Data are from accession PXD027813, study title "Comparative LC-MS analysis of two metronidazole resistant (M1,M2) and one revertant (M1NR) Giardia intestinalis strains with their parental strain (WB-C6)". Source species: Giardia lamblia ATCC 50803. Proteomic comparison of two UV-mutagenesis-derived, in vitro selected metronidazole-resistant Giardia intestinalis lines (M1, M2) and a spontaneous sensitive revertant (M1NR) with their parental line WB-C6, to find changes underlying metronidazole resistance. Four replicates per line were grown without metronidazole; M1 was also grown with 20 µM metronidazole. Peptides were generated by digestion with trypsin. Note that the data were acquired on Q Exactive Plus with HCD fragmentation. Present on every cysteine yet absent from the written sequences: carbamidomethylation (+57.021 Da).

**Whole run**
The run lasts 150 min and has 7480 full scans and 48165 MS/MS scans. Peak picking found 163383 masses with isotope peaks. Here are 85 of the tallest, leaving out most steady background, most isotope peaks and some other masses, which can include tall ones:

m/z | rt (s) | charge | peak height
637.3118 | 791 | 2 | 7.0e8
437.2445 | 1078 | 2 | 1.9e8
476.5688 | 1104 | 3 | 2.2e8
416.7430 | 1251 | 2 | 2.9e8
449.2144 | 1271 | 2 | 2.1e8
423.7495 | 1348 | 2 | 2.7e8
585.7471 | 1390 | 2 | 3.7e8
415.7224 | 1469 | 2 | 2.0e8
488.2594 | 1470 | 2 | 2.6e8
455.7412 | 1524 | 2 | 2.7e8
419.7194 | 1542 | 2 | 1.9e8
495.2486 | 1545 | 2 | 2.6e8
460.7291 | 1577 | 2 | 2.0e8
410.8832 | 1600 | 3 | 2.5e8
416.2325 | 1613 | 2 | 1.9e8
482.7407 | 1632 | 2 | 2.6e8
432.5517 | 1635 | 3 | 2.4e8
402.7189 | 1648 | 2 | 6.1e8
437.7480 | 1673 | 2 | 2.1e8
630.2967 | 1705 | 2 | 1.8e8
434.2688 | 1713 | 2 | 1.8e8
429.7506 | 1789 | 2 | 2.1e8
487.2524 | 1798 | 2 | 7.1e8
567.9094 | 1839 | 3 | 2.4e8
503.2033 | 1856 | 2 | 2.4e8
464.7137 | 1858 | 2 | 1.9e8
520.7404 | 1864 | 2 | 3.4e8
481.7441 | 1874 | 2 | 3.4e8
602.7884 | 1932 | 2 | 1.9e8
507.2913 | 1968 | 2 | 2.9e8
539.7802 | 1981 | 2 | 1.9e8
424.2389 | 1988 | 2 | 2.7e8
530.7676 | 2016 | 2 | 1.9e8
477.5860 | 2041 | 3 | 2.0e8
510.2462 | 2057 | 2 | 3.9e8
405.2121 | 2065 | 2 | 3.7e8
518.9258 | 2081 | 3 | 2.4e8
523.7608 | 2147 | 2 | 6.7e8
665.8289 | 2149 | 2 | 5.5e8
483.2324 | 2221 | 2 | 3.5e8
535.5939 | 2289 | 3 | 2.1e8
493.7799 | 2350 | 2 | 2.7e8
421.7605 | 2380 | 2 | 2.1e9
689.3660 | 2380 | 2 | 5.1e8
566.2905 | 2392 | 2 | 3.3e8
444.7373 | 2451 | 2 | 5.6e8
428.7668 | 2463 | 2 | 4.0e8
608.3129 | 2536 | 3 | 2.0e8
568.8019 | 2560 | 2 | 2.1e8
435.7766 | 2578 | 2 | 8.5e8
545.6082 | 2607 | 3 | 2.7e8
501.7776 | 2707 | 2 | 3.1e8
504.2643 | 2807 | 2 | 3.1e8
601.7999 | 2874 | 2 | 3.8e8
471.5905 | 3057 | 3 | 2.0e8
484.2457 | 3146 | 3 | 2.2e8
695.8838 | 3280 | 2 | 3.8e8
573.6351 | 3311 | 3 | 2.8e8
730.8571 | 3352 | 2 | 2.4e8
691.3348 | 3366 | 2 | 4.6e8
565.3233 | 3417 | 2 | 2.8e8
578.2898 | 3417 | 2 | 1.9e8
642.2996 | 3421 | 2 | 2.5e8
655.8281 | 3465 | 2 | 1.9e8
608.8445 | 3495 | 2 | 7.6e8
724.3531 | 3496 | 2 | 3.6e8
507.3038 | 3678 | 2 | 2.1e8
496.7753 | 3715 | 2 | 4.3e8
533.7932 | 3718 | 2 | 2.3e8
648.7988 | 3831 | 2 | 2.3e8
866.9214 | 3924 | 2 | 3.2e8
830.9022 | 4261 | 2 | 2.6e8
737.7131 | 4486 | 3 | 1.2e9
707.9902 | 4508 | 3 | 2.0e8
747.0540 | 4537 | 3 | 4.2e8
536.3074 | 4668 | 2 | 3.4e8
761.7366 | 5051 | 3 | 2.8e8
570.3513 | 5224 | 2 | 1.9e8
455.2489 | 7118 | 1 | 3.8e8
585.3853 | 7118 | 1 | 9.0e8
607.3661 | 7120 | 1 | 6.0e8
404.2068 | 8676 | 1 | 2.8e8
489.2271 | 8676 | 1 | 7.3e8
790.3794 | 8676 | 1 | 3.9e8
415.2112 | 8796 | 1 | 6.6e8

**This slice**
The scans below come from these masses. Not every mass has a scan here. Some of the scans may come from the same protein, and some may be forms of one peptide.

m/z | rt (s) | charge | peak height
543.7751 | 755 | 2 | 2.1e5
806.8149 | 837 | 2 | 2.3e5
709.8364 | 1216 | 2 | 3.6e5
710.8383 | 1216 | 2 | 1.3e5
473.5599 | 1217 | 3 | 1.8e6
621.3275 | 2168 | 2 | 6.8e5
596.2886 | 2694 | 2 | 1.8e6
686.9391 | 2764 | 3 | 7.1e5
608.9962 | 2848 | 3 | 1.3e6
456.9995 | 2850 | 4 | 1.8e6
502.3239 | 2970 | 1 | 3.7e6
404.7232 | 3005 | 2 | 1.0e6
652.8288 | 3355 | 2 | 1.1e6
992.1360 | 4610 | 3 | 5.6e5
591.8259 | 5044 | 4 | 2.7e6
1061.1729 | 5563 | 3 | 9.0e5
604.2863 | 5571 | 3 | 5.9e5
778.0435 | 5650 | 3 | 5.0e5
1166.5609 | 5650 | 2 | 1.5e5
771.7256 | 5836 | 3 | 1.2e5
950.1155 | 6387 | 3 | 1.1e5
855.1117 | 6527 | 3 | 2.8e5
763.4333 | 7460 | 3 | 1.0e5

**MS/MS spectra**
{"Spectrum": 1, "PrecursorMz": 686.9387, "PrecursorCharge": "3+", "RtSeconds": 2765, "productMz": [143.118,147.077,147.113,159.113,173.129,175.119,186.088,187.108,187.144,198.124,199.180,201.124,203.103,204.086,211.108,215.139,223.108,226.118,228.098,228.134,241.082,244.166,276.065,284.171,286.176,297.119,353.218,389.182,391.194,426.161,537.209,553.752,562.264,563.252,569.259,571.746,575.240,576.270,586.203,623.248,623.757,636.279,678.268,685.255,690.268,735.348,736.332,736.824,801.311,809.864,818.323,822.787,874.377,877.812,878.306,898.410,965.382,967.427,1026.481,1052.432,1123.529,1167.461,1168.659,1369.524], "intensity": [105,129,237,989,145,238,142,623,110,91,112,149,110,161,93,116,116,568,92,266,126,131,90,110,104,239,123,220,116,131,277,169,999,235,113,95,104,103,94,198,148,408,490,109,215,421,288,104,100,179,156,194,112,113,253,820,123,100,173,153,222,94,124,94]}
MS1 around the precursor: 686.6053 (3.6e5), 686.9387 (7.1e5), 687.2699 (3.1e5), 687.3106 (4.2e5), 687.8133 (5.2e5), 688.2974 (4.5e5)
Labelled peaks: 147.11 = y1, 284.17 = y2, 575.24 = y4, 690.27 = y5, 818.32 = y6, 965.38 = y7, 1052.43 = y8, 1167.46 = y9, 1369.52 = y11, 685.26 = y11++, 822.79 = y13++, 187.11 = b2, 286.18 = b3, 801.31 = y6-NH3, 877.81 = y14-H2O++, 878.31 = y14-NH3++, 159.11 = a2
Best hit: SVVQCDSDDSFQDCMHK at M+1 - 99%

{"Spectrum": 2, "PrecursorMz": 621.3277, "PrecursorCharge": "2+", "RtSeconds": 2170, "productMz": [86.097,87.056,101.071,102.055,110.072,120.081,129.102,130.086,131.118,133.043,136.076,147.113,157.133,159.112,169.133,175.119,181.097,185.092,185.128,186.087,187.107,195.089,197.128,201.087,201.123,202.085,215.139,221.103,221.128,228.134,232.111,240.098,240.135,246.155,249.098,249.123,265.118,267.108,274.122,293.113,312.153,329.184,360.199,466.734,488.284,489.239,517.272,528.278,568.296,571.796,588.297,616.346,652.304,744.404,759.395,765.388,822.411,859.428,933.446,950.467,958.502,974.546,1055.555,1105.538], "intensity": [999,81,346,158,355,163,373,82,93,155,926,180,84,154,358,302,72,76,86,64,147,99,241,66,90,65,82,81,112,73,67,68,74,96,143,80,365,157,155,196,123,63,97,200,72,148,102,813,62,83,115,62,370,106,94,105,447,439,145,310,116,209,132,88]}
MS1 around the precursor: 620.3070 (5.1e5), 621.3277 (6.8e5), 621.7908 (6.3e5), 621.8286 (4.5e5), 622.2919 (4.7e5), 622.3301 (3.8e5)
Labelled peaks: 175.12 = y1, 246.16 = y2, 488.28 = y4, 616.35 = y5, 744.40 = y6, 859.43 = y7, 958.50 = y8, 1055.56 = y9, 528.28 = y9++, 571.80 = y10++, 187.11 = b2, 159.11 = a2, 86.10 = Imm-L/I, 101.07 = Imm-Q, 102.06 = Imm-E
Best hit: VSPVDQQEIAR - 99%

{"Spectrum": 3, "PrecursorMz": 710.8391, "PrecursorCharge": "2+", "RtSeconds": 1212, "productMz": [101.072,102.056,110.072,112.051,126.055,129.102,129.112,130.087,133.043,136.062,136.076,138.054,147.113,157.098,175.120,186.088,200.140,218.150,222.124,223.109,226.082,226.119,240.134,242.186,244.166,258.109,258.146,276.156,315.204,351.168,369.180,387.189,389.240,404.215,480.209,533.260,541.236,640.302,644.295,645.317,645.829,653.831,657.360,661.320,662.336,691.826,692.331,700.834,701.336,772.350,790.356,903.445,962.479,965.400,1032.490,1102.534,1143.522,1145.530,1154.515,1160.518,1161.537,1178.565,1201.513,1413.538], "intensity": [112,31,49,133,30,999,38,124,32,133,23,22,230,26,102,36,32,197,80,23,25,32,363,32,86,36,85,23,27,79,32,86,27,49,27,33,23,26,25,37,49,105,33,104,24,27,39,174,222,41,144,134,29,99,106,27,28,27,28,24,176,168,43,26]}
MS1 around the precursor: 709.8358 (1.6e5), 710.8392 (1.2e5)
Labelled peaks: 147.11 = y1, 218.15 = y2, 404.22 = y4, 533.26 = y5, 661.32 = y6, 790.36 = y7, 903.45 = y8, 1032.49 = y9, 1161.54 = y10, 645.32 = y11++, 258.15 = b2, 387.19 = b3, 1201.51 = b10, 129.10 = y1-H2O, 130.09 = y1-NH3, 200.14 = y2-H2O, 644.30 = y6-NH3, 772.35 = y7-H2O, 1143.52 = y10-H2O, 240.13 = b2-H2O, 369.18 = b3-H2O, 102.06 = a1, 700.83 = parent-H2O++, 701.34 = parent-NH3++, 258.11 = int(EQ), 101.07 = Imm-Q
Best hit: EKEELEQEADAK at M+2 - 99%

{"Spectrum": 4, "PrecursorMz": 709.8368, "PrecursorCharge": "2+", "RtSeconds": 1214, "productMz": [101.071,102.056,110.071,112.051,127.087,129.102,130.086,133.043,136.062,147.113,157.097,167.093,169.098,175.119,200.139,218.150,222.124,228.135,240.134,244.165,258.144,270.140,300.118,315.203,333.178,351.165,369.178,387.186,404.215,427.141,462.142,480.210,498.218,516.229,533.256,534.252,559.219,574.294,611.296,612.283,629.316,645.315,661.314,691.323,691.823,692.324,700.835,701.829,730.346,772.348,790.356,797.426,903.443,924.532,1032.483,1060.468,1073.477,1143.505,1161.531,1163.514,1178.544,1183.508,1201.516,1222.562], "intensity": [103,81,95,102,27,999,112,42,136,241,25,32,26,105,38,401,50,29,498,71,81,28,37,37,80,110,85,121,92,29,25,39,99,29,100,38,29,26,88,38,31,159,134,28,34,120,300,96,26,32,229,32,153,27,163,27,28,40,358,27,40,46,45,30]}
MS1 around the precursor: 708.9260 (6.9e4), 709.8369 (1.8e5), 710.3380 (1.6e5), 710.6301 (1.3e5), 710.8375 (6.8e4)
Labelled peaks: 147.11 = y1, 218.15 = y2, 333.18 = y3, 404.22 = y4, 533.26 = y5, 661.31 = y6, 790.36 = y7, 903.44 = y8, 1032.48 = y9, 1161.53 = y10, 645.32 = y11++, 258.14 = b2, 387.19 = b3, 516.23 = b4, 629.32 = b5, 1201.52 = b10, 129.10 = y1-H2O, 130.09 = y1-NH3, 200.14 = y2-H2O, 772.35 = y7-H2O, 1143.51 = y10-H2O, 240.13 = b2-H2O, 369.18 = b3-H2O, 498.22 = b4-H2O, 611.30 = b5-H2O, 612.28 = b5-NH3, 1183.51 = b10-H2O, 102.06 = a1, 700.84 = parent-H2O++, 101.07 = Imm-Q
Best hit: EKEELEQEADAK - 99%

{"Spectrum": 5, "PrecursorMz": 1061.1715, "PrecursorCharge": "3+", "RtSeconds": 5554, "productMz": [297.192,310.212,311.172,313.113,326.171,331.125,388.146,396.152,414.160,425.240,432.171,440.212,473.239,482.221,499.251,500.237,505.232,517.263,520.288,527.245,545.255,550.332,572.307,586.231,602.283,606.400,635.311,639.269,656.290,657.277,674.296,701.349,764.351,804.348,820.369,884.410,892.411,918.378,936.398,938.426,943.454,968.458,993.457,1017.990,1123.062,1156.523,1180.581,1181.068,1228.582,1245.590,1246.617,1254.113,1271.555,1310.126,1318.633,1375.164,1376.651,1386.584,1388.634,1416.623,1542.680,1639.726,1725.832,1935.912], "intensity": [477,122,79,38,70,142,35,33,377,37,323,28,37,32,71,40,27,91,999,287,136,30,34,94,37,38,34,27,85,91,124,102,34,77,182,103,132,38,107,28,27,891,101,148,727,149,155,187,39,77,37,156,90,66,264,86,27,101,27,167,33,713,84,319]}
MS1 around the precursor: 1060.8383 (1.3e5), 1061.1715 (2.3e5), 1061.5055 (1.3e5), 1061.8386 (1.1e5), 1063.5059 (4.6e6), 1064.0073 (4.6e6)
Labelled peaks: 520.29 = y4, 635.31 = y5, 764.35 = y6, 892.41 = y8, 993.46 = y9, 1156.52 = y10, 1271.56 = y11, 1386.58 = y12, 1542.68 = y14, 1639.73 = y15, 820.37 = y15++, 884.41 = y16++, 1935.91 = y18, 968.46 = y18++, 1017.99 = y19++, 1123.06 = y21++, 1180.58 = y22++, 1254.11 = y23++, 1318.63 = y24++, 1375.16 = y25++, 331.13 = b3, 432.17 = b4, 545.26 = b5, 674.30 = b6, 936.40 = b8, 1245.59 = b11, 1310.13 = y24-NH3++, 313.11 = b3-H2O, 414.16 = b4-H2O, 527.25 = b5-H2O, 656.29 = b6-H2O, 657.28 = b6-NH3, 804.35 = b7-NH3, 918.38 = b8-H2O, 1228.58 = b11-NH3, 517.26 = a5, 297.19 = int(PAK), 310.21 = int(PIV), 326.17 = int(DPI), 425.24 = int(DPIV), 473.24 = int(FDPI), 505.23 = int(IEFD), 550.33 = int(PAKPGV), 606.40 = int(PIVPAK)
Best hit: TDNTIEFDPIVPAKPGVDDYTGAEDPFTR at M+1 - 99%

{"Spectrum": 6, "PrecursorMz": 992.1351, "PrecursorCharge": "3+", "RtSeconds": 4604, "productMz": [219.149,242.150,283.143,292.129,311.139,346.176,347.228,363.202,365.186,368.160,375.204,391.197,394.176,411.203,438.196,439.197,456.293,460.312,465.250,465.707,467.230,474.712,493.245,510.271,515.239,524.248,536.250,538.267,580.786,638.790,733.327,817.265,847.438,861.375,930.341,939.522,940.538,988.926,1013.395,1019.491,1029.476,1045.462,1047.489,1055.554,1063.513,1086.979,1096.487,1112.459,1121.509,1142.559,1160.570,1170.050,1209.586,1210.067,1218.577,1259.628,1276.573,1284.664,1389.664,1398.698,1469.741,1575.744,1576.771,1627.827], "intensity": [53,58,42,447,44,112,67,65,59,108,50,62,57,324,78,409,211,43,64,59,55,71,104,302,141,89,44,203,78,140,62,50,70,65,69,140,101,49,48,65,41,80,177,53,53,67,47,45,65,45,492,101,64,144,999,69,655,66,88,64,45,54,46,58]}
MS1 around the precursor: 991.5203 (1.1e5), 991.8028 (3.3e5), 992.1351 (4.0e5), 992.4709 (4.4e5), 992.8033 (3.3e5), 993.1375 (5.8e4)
Labelled peaks: 347.23 = y3, 460.31 = y4, 847.44 = y7, 1019.49 = y9, 1276.57 = y11, 638.79 = y11++, 1389.66 = y12, 1575.74 = y14, 1121.51 = y21++, 1170.05 = y22++, 1218.58 = y23++, 292.13 = b3, 439.20 = b4, 538.27 = b5, 1209.59 = y23-H2O++, 1210.07 = y23-NH3++, 411.20 = a4, 510.27 = a5, 283.14 = int(YF-CO), 311.14 = int(YF), 368.16 = int(GYF), 438.20 = int(PPGAD), 467.23 = int(GYFV)
Best hit: AGYFVPPGADASHQSVIPCGDEEEITVK at M+1 - 90%

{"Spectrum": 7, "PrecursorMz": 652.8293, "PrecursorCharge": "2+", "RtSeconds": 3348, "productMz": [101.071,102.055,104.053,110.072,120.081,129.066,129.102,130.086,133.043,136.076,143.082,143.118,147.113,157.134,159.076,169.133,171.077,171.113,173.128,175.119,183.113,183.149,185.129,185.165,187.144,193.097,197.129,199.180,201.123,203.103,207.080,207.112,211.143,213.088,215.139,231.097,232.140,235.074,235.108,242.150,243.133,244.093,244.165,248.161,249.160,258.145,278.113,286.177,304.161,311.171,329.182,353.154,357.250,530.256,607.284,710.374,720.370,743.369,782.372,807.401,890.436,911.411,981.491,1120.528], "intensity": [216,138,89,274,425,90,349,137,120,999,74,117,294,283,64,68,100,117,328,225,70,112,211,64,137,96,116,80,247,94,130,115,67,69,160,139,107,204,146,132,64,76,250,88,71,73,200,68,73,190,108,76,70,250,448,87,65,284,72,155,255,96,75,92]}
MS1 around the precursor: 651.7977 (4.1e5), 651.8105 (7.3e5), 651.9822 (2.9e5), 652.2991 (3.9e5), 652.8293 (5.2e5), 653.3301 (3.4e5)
Labelled peaks: 175.12 = y1, 304.16 = y2, 530.26 = y4, 743.37 = y7, 890.44 = y8, 1120.53 = y10, 185.13 = b2, 286.18 = b3, 157.13 = a2, 311.17 = int(GGVP), 102.06 = Imm-E, 120.08 = Imm-F
Best hit: AITEFGGVPEER - 99%

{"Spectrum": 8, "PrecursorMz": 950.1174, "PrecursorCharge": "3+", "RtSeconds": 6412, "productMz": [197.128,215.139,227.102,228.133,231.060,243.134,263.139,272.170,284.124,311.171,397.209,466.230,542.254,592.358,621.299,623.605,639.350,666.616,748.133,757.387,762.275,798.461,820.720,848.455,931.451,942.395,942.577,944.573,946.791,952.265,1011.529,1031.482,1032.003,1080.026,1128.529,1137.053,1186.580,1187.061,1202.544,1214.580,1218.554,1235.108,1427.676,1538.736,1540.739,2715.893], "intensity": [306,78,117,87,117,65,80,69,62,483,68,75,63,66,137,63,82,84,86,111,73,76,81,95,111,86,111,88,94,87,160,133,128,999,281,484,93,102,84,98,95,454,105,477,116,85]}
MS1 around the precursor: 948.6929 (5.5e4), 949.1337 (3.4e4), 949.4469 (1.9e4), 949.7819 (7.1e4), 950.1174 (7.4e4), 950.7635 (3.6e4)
Labelled peaks: 272.17 = y2, 848.46 = y7, 1011.53 = y8, 1538.74 = y13, 1031.48 = y18++, 1080.03 = y19++, 1137.05 = y20++, 1186.58 = y21++, 1235.11 = y22++, 231.06 = b2, 1128.53 = y20-NH3++, 197.13 = int(PV), 215.14 = int(LE-CO), 243.13 = int(LE), 311.17 = int(PVN), 621.30 = int(PGSLEH)
Best hit: DDFPVNPGSLEHPDLSDYLAQYTPR at M+2 - 90%

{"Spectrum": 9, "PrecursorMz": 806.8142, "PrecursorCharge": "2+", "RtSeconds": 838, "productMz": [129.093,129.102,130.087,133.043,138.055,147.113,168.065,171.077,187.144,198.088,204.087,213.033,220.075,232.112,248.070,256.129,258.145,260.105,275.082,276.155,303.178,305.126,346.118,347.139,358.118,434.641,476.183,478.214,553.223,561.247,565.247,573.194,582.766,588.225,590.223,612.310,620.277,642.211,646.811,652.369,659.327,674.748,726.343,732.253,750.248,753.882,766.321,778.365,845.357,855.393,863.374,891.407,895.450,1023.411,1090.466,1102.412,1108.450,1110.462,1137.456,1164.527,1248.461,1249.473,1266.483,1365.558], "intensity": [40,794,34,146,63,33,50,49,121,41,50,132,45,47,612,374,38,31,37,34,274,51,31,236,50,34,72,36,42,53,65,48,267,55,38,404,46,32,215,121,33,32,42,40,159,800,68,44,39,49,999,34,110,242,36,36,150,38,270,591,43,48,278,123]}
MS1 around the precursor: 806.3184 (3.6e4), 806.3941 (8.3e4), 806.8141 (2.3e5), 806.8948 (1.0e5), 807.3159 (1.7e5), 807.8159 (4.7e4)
Labelled peaks: 147.11 = y1, 276.16 = y2, 478.21 = y4, 565.25 = y5, 766.32 = y7, 863.37 = y8, 1023.41 = y9, 1137.46 = y10, 1266.48 = y11, 1365.56 = y12, 248.07 = b2, 347.14 = b3, 476.18 = b4, 590.22 = b5, 750.25 = b6, 129.10 = y1-H2O, 130.09 = y1-NH3, 258.15 = y2-H2O, 845.36 = y8-H2O, 1249.47 = y11-NH3, 573.19 = b5-NH3, 732.25 = b6-H2O, 220.08 = a2, 588.23 = int(PSNSSD), 133.04 = Imm-C(cam)
Best hit: SCVENCPSNSSDEK - 99%

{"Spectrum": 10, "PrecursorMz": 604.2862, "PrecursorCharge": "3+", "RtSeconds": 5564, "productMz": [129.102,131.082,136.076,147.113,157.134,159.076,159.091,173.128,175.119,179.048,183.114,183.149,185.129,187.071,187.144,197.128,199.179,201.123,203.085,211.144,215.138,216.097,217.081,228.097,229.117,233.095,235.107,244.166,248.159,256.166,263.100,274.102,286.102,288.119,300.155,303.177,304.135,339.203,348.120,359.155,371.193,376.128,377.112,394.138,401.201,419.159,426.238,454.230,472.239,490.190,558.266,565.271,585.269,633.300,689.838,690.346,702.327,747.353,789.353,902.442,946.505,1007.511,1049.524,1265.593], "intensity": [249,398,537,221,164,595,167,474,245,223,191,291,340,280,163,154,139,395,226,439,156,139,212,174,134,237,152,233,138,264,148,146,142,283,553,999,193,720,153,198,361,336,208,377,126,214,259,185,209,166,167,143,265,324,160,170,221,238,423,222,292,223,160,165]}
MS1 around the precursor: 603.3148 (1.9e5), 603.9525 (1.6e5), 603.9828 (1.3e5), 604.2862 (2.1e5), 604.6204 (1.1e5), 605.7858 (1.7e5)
Labelled peaks: 175.12 = y1, 303.18 = y2, 565.27 = y4, 702.33 = y5, 789.35 = y6, 902.44 = y7, 1049.52 = y8, 1265.59 = y10, 633.30 = y10++, 689.84 = y11++, 747.35 = y12++, 159.08 = b2, 228.10 = b3-H2O, 131.08 = a2, 216.10 = int(GSA), 274.10 = int(SAD), 300.16 = int(ADL), 690.35 = y11++ 13C
Best hit: TGSADLSEFLSHFDQR at M+1 - 99%

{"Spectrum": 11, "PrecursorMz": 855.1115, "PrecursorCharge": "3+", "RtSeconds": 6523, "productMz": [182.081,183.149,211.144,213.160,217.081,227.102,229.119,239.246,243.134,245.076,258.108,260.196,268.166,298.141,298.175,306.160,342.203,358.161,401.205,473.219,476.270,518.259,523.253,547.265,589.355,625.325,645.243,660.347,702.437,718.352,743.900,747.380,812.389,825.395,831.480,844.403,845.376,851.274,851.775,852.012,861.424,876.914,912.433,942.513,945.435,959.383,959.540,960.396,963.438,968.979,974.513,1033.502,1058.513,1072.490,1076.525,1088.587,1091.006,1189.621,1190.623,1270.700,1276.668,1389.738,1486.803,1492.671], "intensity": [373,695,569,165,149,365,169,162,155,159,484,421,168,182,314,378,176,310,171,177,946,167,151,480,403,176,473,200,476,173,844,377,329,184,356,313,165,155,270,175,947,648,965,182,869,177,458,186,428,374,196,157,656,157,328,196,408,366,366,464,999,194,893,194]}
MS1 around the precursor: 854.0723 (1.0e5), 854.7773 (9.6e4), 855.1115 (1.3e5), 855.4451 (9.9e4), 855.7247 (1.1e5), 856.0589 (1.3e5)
Labelled peaks: 260.20 = y2, 476.27 = y4, 589.36 = y5, 702.44 = y6, 831.48 = y7, 959.54 = y8, 1088.59 = y9, 1189.62 = y10, 1276.67 = y11, 1389.74 = y12, 1486.80 = y13, 743.90 = y13++, 518.26 = b4, 963.44 = b9, 1076.53 = b10, 942.51 = y8-NH3, 945.44 = b9-H2O, 1058.51 = b10-H2O, 183.15 = int(LP-CO), 211.14 = int(LP), 217.08 = int(ES), 243.13 = int(EL), 258.11 = int(QE), 298.18 = int(PLS), 401.21 = int(EGTL), 1190.62 = y10 13C
Best hit: LFQESAEGTLPLSTEQELLSELK at M+1 - 99%

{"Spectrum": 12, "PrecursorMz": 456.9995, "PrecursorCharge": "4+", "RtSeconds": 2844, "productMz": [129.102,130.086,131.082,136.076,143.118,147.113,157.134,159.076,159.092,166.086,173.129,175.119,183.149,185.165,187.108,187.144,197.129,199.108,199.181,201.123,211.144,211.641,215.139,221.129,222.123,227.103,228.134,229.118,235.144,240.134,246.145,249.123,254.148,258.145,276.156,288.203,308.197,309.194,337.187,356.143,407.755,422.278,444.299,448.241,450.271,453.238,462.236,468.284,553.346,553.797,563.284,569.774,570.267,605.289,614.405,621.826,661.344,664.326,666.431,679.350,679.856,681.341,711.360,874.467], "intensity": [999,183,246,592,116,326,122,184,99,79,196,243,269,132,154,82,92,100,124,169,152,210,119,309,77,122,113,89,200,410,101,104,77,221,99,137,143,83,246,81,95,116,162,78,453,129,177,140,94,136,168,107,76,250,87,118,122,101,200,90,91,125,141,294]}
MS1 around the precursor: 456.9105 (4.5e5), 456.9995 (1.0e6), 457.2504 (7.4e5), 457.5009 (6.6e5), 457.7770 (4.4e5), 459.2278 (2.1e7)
Labelled peaks: 147.11 = y1, 276.16 = y2, 462.24 = y3, 563.28 = y4, 664.33 = y5, 874.47 = y7, 679.35 = y11++, 453.24 = y11+++, 258.15 = b2, 468.28 = b4, 129.10 = y1-H2O, 130.09 = y1-NH3, 621.83 = y10-H2O++, 240.13 = b2-H2O, 337.19 = b3-H2O, 450.27 = b4-H2O, 308.20 = int(PLP), 356.14 = int(PEE), 159.09 = Imm-W, 679.86 = y11++ 13C
Best hit: EKPLPEEKPLTTWEK - 99%

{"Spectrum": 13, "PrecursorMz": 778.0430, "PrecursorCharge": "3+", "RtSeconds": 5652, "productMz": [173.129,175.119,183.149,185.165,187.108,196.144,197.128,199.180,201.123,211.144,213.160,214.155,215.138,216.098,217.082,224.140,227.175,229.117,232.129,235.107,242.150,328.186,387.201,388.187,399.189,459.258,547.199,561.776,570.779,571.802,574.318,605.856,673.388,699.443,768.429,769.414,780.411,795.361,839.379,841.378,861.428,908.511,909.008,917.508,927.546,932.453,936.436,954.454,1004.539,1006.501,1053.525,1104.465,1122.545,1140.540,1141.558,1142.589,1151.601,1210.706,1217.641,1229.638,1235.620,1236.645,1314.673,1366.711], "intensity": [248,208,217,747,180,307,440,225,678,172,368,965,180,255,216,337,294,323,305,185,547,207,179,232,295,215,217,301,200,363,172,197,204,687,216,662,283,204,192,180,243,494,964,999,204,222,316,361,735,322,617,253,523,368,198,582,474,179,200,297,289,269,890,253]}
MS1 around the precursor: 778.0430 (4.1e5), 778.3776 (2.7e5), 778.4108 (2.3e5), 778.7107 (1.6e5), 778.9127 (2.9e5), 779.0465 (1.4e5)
Labelled peaks: 232.13 = y2, 217.08 = b2, 841.38 = b8, 954.45 = b9, 1053.53 = b10, 1140.54 = b11, 570.78 = b11++, 1366.71 = b13, 936.44 = b9-H2O, 1122.55 = b11-H2O, 561.78 = b11-H2O++, 1235.62 = b12-H2O
Best hit: TDAELHSSLVSLLSENTDSTVN - 90%

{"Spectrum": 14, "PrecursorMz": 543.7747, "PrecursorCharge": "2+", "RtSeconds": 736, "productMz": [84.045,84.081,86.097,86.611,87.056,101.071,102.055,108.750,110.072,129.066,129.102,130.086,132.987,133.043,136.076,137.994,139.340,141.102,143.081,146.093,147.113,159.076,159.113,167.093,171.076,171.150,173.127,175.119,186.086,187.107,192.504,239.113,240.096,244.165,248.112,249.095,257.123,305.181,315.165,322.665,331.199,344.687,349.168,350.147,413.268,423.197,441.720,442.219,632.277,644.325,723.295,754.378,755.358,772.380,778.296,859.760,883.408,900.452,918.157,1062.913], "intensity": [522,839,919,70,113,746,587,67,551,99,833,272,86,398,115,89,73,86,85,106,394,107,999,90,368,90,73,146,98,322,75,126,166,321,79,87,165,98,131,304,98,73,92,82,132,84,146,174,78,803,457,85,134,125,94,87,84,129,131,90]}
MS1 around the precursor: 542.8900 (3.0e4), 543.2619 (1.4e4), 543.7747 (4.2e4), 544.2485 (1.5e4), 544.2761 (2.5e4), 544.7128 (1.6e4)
Labelled peaks: 147.11 = y1, 244.17 = y2, 331.20 = y3, 644.33 = y6, 322.67 = y6++, 772.38 = y7, 187.11 = b2, 315.17 = b3, 129.10 = y1-H2O, 130.09 = y1-NH3, 754.38 = y7-H2O, 755.36 = y7-NH3, 883.41 = y8-NH3, 441.72 = y8-H2O++, 159.11 = a2, 84.05 = Imm-E-H2O, 84.08 = Imm-K-NH3, 101.07 = Imm-Q, 102.06 = Imm-E
Best hit: SVQQPESSPK - 99%

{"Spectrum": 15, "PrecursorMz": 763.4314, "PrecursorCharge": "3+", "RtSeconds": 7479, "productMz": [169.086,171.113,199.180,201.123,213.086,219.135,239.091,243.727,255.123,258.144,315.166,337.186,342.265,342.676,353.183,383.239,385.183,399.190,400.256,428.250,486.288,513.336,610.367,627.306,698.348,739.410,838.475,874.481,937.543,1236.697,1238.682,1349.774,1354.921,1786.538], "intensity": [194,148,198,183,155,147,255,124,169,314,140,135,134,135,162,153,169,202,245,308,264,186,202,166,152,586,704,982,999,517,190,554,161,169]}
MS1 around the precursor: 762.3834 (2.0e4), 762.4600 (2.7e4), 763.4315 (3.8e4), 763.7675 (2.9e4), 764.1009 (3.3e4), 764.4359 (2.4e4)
Labelled peaks: 383.24 = y3, 610.37 = y5, 739.41 = y6, 838.48 = y7, 937.54 = y8, 1236.70 = y11, 1349.77 = y12, 874.48 = y16++, 171.11 = b2, 428.25 = b5, 400.26 = a5, 201.12 = int(IS), 213.09 = int(PD), 258.14 = int(GIS), 315.17 = int(GISG), 399.19 = int(PDSV)
Best hit: IGISGLPDSVLDAIVVEVQHVK - 99%

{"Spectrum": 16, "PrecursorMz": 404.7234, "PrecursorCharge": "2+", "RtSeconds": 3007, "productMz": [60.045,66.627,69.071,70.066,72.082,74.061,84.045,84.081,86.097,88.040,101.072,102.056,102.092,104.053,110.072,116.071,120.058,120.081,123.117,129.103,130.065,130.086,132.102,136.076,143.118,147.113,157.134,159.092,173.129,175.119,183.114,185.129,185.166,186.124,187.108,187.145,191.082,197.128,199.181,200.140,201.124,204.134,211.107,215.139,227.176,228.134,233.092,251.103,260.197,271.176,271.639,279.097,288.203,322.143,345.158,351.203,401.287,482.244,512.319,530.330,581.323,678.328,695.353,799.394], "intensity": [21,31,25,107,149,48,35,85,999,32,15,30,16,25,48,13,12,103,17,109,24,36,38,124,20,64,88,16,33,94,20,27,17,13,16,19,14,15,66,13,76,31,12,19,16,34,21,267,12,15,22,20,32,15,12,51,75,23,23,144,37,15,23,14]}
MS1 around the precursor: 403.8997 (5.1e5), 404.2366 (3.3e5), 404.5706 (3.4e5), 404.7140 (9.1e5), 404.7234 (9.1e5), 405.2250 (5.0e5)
Labelled peaks: 147.11 = y1, 204.13 = y2, 351.20 = y3, 482.24 = y4, 695.35 = y6, 228.13 = b2, 129.10 = y1-H2O, 130.09 = y1-NH3, 186.12 = y2-H2O, 187.11 = y2-NH3, 678.33 = y6-NH3, 211.11 = b2-NH3, 200.14 = a2, 345.16 = int(NVM), 72.08 = Imm-V, 84.08 = Imm-K-NH3, 86.10 = Imm-L/I, 104.05 = Imm-M, 120.08 = Imm-F
Best hit: INVMFGK - 99%

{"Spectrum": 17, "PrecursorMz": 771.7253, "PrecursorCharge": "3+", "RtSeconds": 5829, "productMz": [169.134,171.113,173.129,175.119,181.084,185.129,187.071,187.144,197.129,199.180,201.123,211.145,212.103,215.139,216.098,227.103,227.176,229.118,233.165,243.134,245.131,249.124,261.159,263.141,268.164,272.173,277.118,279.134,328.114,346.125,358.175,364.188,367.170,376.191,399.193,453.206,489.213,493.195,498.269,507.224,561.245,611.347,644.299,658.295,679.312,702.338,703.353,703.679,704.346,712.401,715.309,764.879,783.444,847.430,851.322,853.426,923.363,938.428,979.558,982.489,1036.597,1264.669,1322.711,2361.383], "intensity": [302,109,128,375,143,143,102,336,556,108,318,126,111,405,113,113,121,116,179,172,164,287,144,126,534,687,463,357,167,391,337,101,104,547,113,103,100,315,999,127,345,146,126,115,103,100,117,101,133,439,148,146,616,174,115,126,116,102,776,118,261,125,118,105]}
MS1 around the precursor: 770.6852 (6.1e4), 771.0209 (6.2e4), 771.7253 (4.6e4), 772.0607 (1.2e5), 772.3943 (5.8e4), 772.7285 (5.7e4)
Labelled peaks: 175.12 = y1, 272.17 = y2, 498.27 = y4, 611.35 = y5, 712.40 = y6, 783.44 = y7, 979.56 = y9, 1036.60 = y10, 1264.67 = y12, 847.43 = y17++, 277.12 = b2, 376.19 = b3, 507.22 = b4, 358.18 = b3-H2O, 489.21 = b4-H2O, 249.12 = a2, 169.13 = int(PV-CO), 171.11 = int(VA), 187.14 = int(TL-CO), 197.13 = int(PV), 211.15 = int(LP), 215.14 = int(TL), 227.10 = int(PE), 245.13 = int(ML), 268.16 = int(PVA)
Best hit: EFVMLPSTSGPMGPVATLPEPR - 99%

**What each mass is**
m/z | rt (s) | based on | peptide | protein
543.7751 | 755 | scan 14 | SVQQPESSPK | Leucine-rich repeat protein (A8B3H2)
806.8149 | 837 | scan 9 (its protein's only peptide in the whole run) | SCVENCPSNSSDEK | VSP (A0A644F6X8) (rests on one peptide)
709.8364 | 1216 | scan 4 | EKEELEQEADAK | Leucine-rich repeat protein (A8B3H2)
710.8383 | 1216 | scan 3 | EKEELEQEADAK at M+2 | Leucine-rich repeat protein (A8B3H2)
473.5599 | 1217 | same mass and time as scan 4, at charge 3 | EKEELEQEADAK | Leucine-rich repeat protein (A8B3H2)
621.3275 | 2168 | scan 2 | VSPVDQQEIAR | Protein 21.6 (A8BJR2)
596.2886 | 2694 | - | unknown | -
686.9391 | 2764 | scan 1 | SVVQCDSDDSFQDCMHK at M+1 | Protein 21.6 (A8BJR2)
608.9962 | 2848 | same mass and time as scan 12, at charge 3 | EKPLPEEKPLTTWEK | Ribosome biogenesis regulatory protein (A8BZ40)
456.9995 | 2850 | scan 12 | EKPLPEEKPLTTWEK | Ribosome biogenesis regulatory protein (A8BZ40)
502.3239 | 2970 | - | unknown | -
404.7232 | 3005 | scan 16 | INVMFGK | Ankyrin repeat protein 1 (A0A644F5X2)
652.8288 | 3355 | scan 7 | AITEFGGVPEER | Protein 21.6 (A8BJR2)
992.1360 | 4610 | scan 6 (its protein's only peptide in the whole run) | AGYFVPPGADASHQSVIPCGDEEEITVK at M+1 | VSP (A0A644F6X8) (rests on one peptide)
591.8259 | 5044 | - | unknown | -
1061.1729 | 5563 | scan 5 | TDNTIEFDPIVPAKPGVDDYTGAEDPFTR at M+1 | Ribosome biogenesis regulatory protein (A8BZ40)
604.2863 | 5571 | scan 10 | TGSADLSEFLSHFDQR at M+1 | Ankyrin repeat protein 1 (A0A644F5X2)
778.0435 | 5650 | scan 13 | TDAELHSSLVSLLSENTDSTVN | Ankyrin repeat protein 1 (A0A644F5X2)
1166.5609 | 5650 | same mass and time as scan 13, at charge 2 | TDAELHSSLVSLLSENTDSTVN | Ankyrin repeat protein 1 (A0A644F5X2)
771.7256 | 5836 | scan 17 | EFVMLPSTSGPMGPVATLPEPR | Ribosome biogenesis regulatory protein (A8BZ40)
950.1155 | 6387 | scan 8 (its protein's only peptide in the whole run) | DDFPVNPGSLEHPDLSDYLAQYTPR at M+2 | non-specific serine/threonine protein kinase (A8B970) (rests on one peptide)
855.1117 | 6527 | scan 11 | LFQESAEGTLPLSTEQELLSELK at M+1 | Ankyrin repeat protein 1 (A0A644F5X2)
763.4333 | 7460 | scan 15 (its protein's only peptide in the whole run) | IGISGLPDSVLDAIVVEVQHVK | non-specific serine/threonine protein kinase (A8B970) (rests on one peptide)

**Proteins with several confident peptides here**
- Scans 1, 2 and 7: 3 peptides of Protein 21.6 (GL50803_0017005, A8BJR2). These scans cover residues 22-33, 178-188 and 650-666 of its 854 residues.
- Scans 3, 4 and 14: 2 peptides of Leucine-rich repeat protein (GL50803_00137750, A8B3H2). These scans cover residues 616-627 and 843-852 of its 976 residues.
- Scans 5, 12 and 17: 3 peptides of Ribosome biogenesis regulatory protein (GL50803_0011984, A8BZ40). These scans cover residues 45-66, 72-86 and 120-148 of its 176 residues.
- Scans 6 and 9: 2 peptides of VSP (GL50803_00137606, A0A644F6X8). These scans cover residues 124-151 and 319-332 of its 736 residues.
- Scans 8 and 15: 2 peptides of non-specific serine/threonine protein kinase (GL50803_00137733, A8B970). These scans cover residues 42-63 and 239-263 of its 297 residues.
- Scans 10, 11, 13 and 16: 4 peptides of Ankyrin repeat protein 1 (GL50803_0040016, A0A644F5X2). These scans cover residues 21-27, 336-374 and 661-682 of its 682 residues.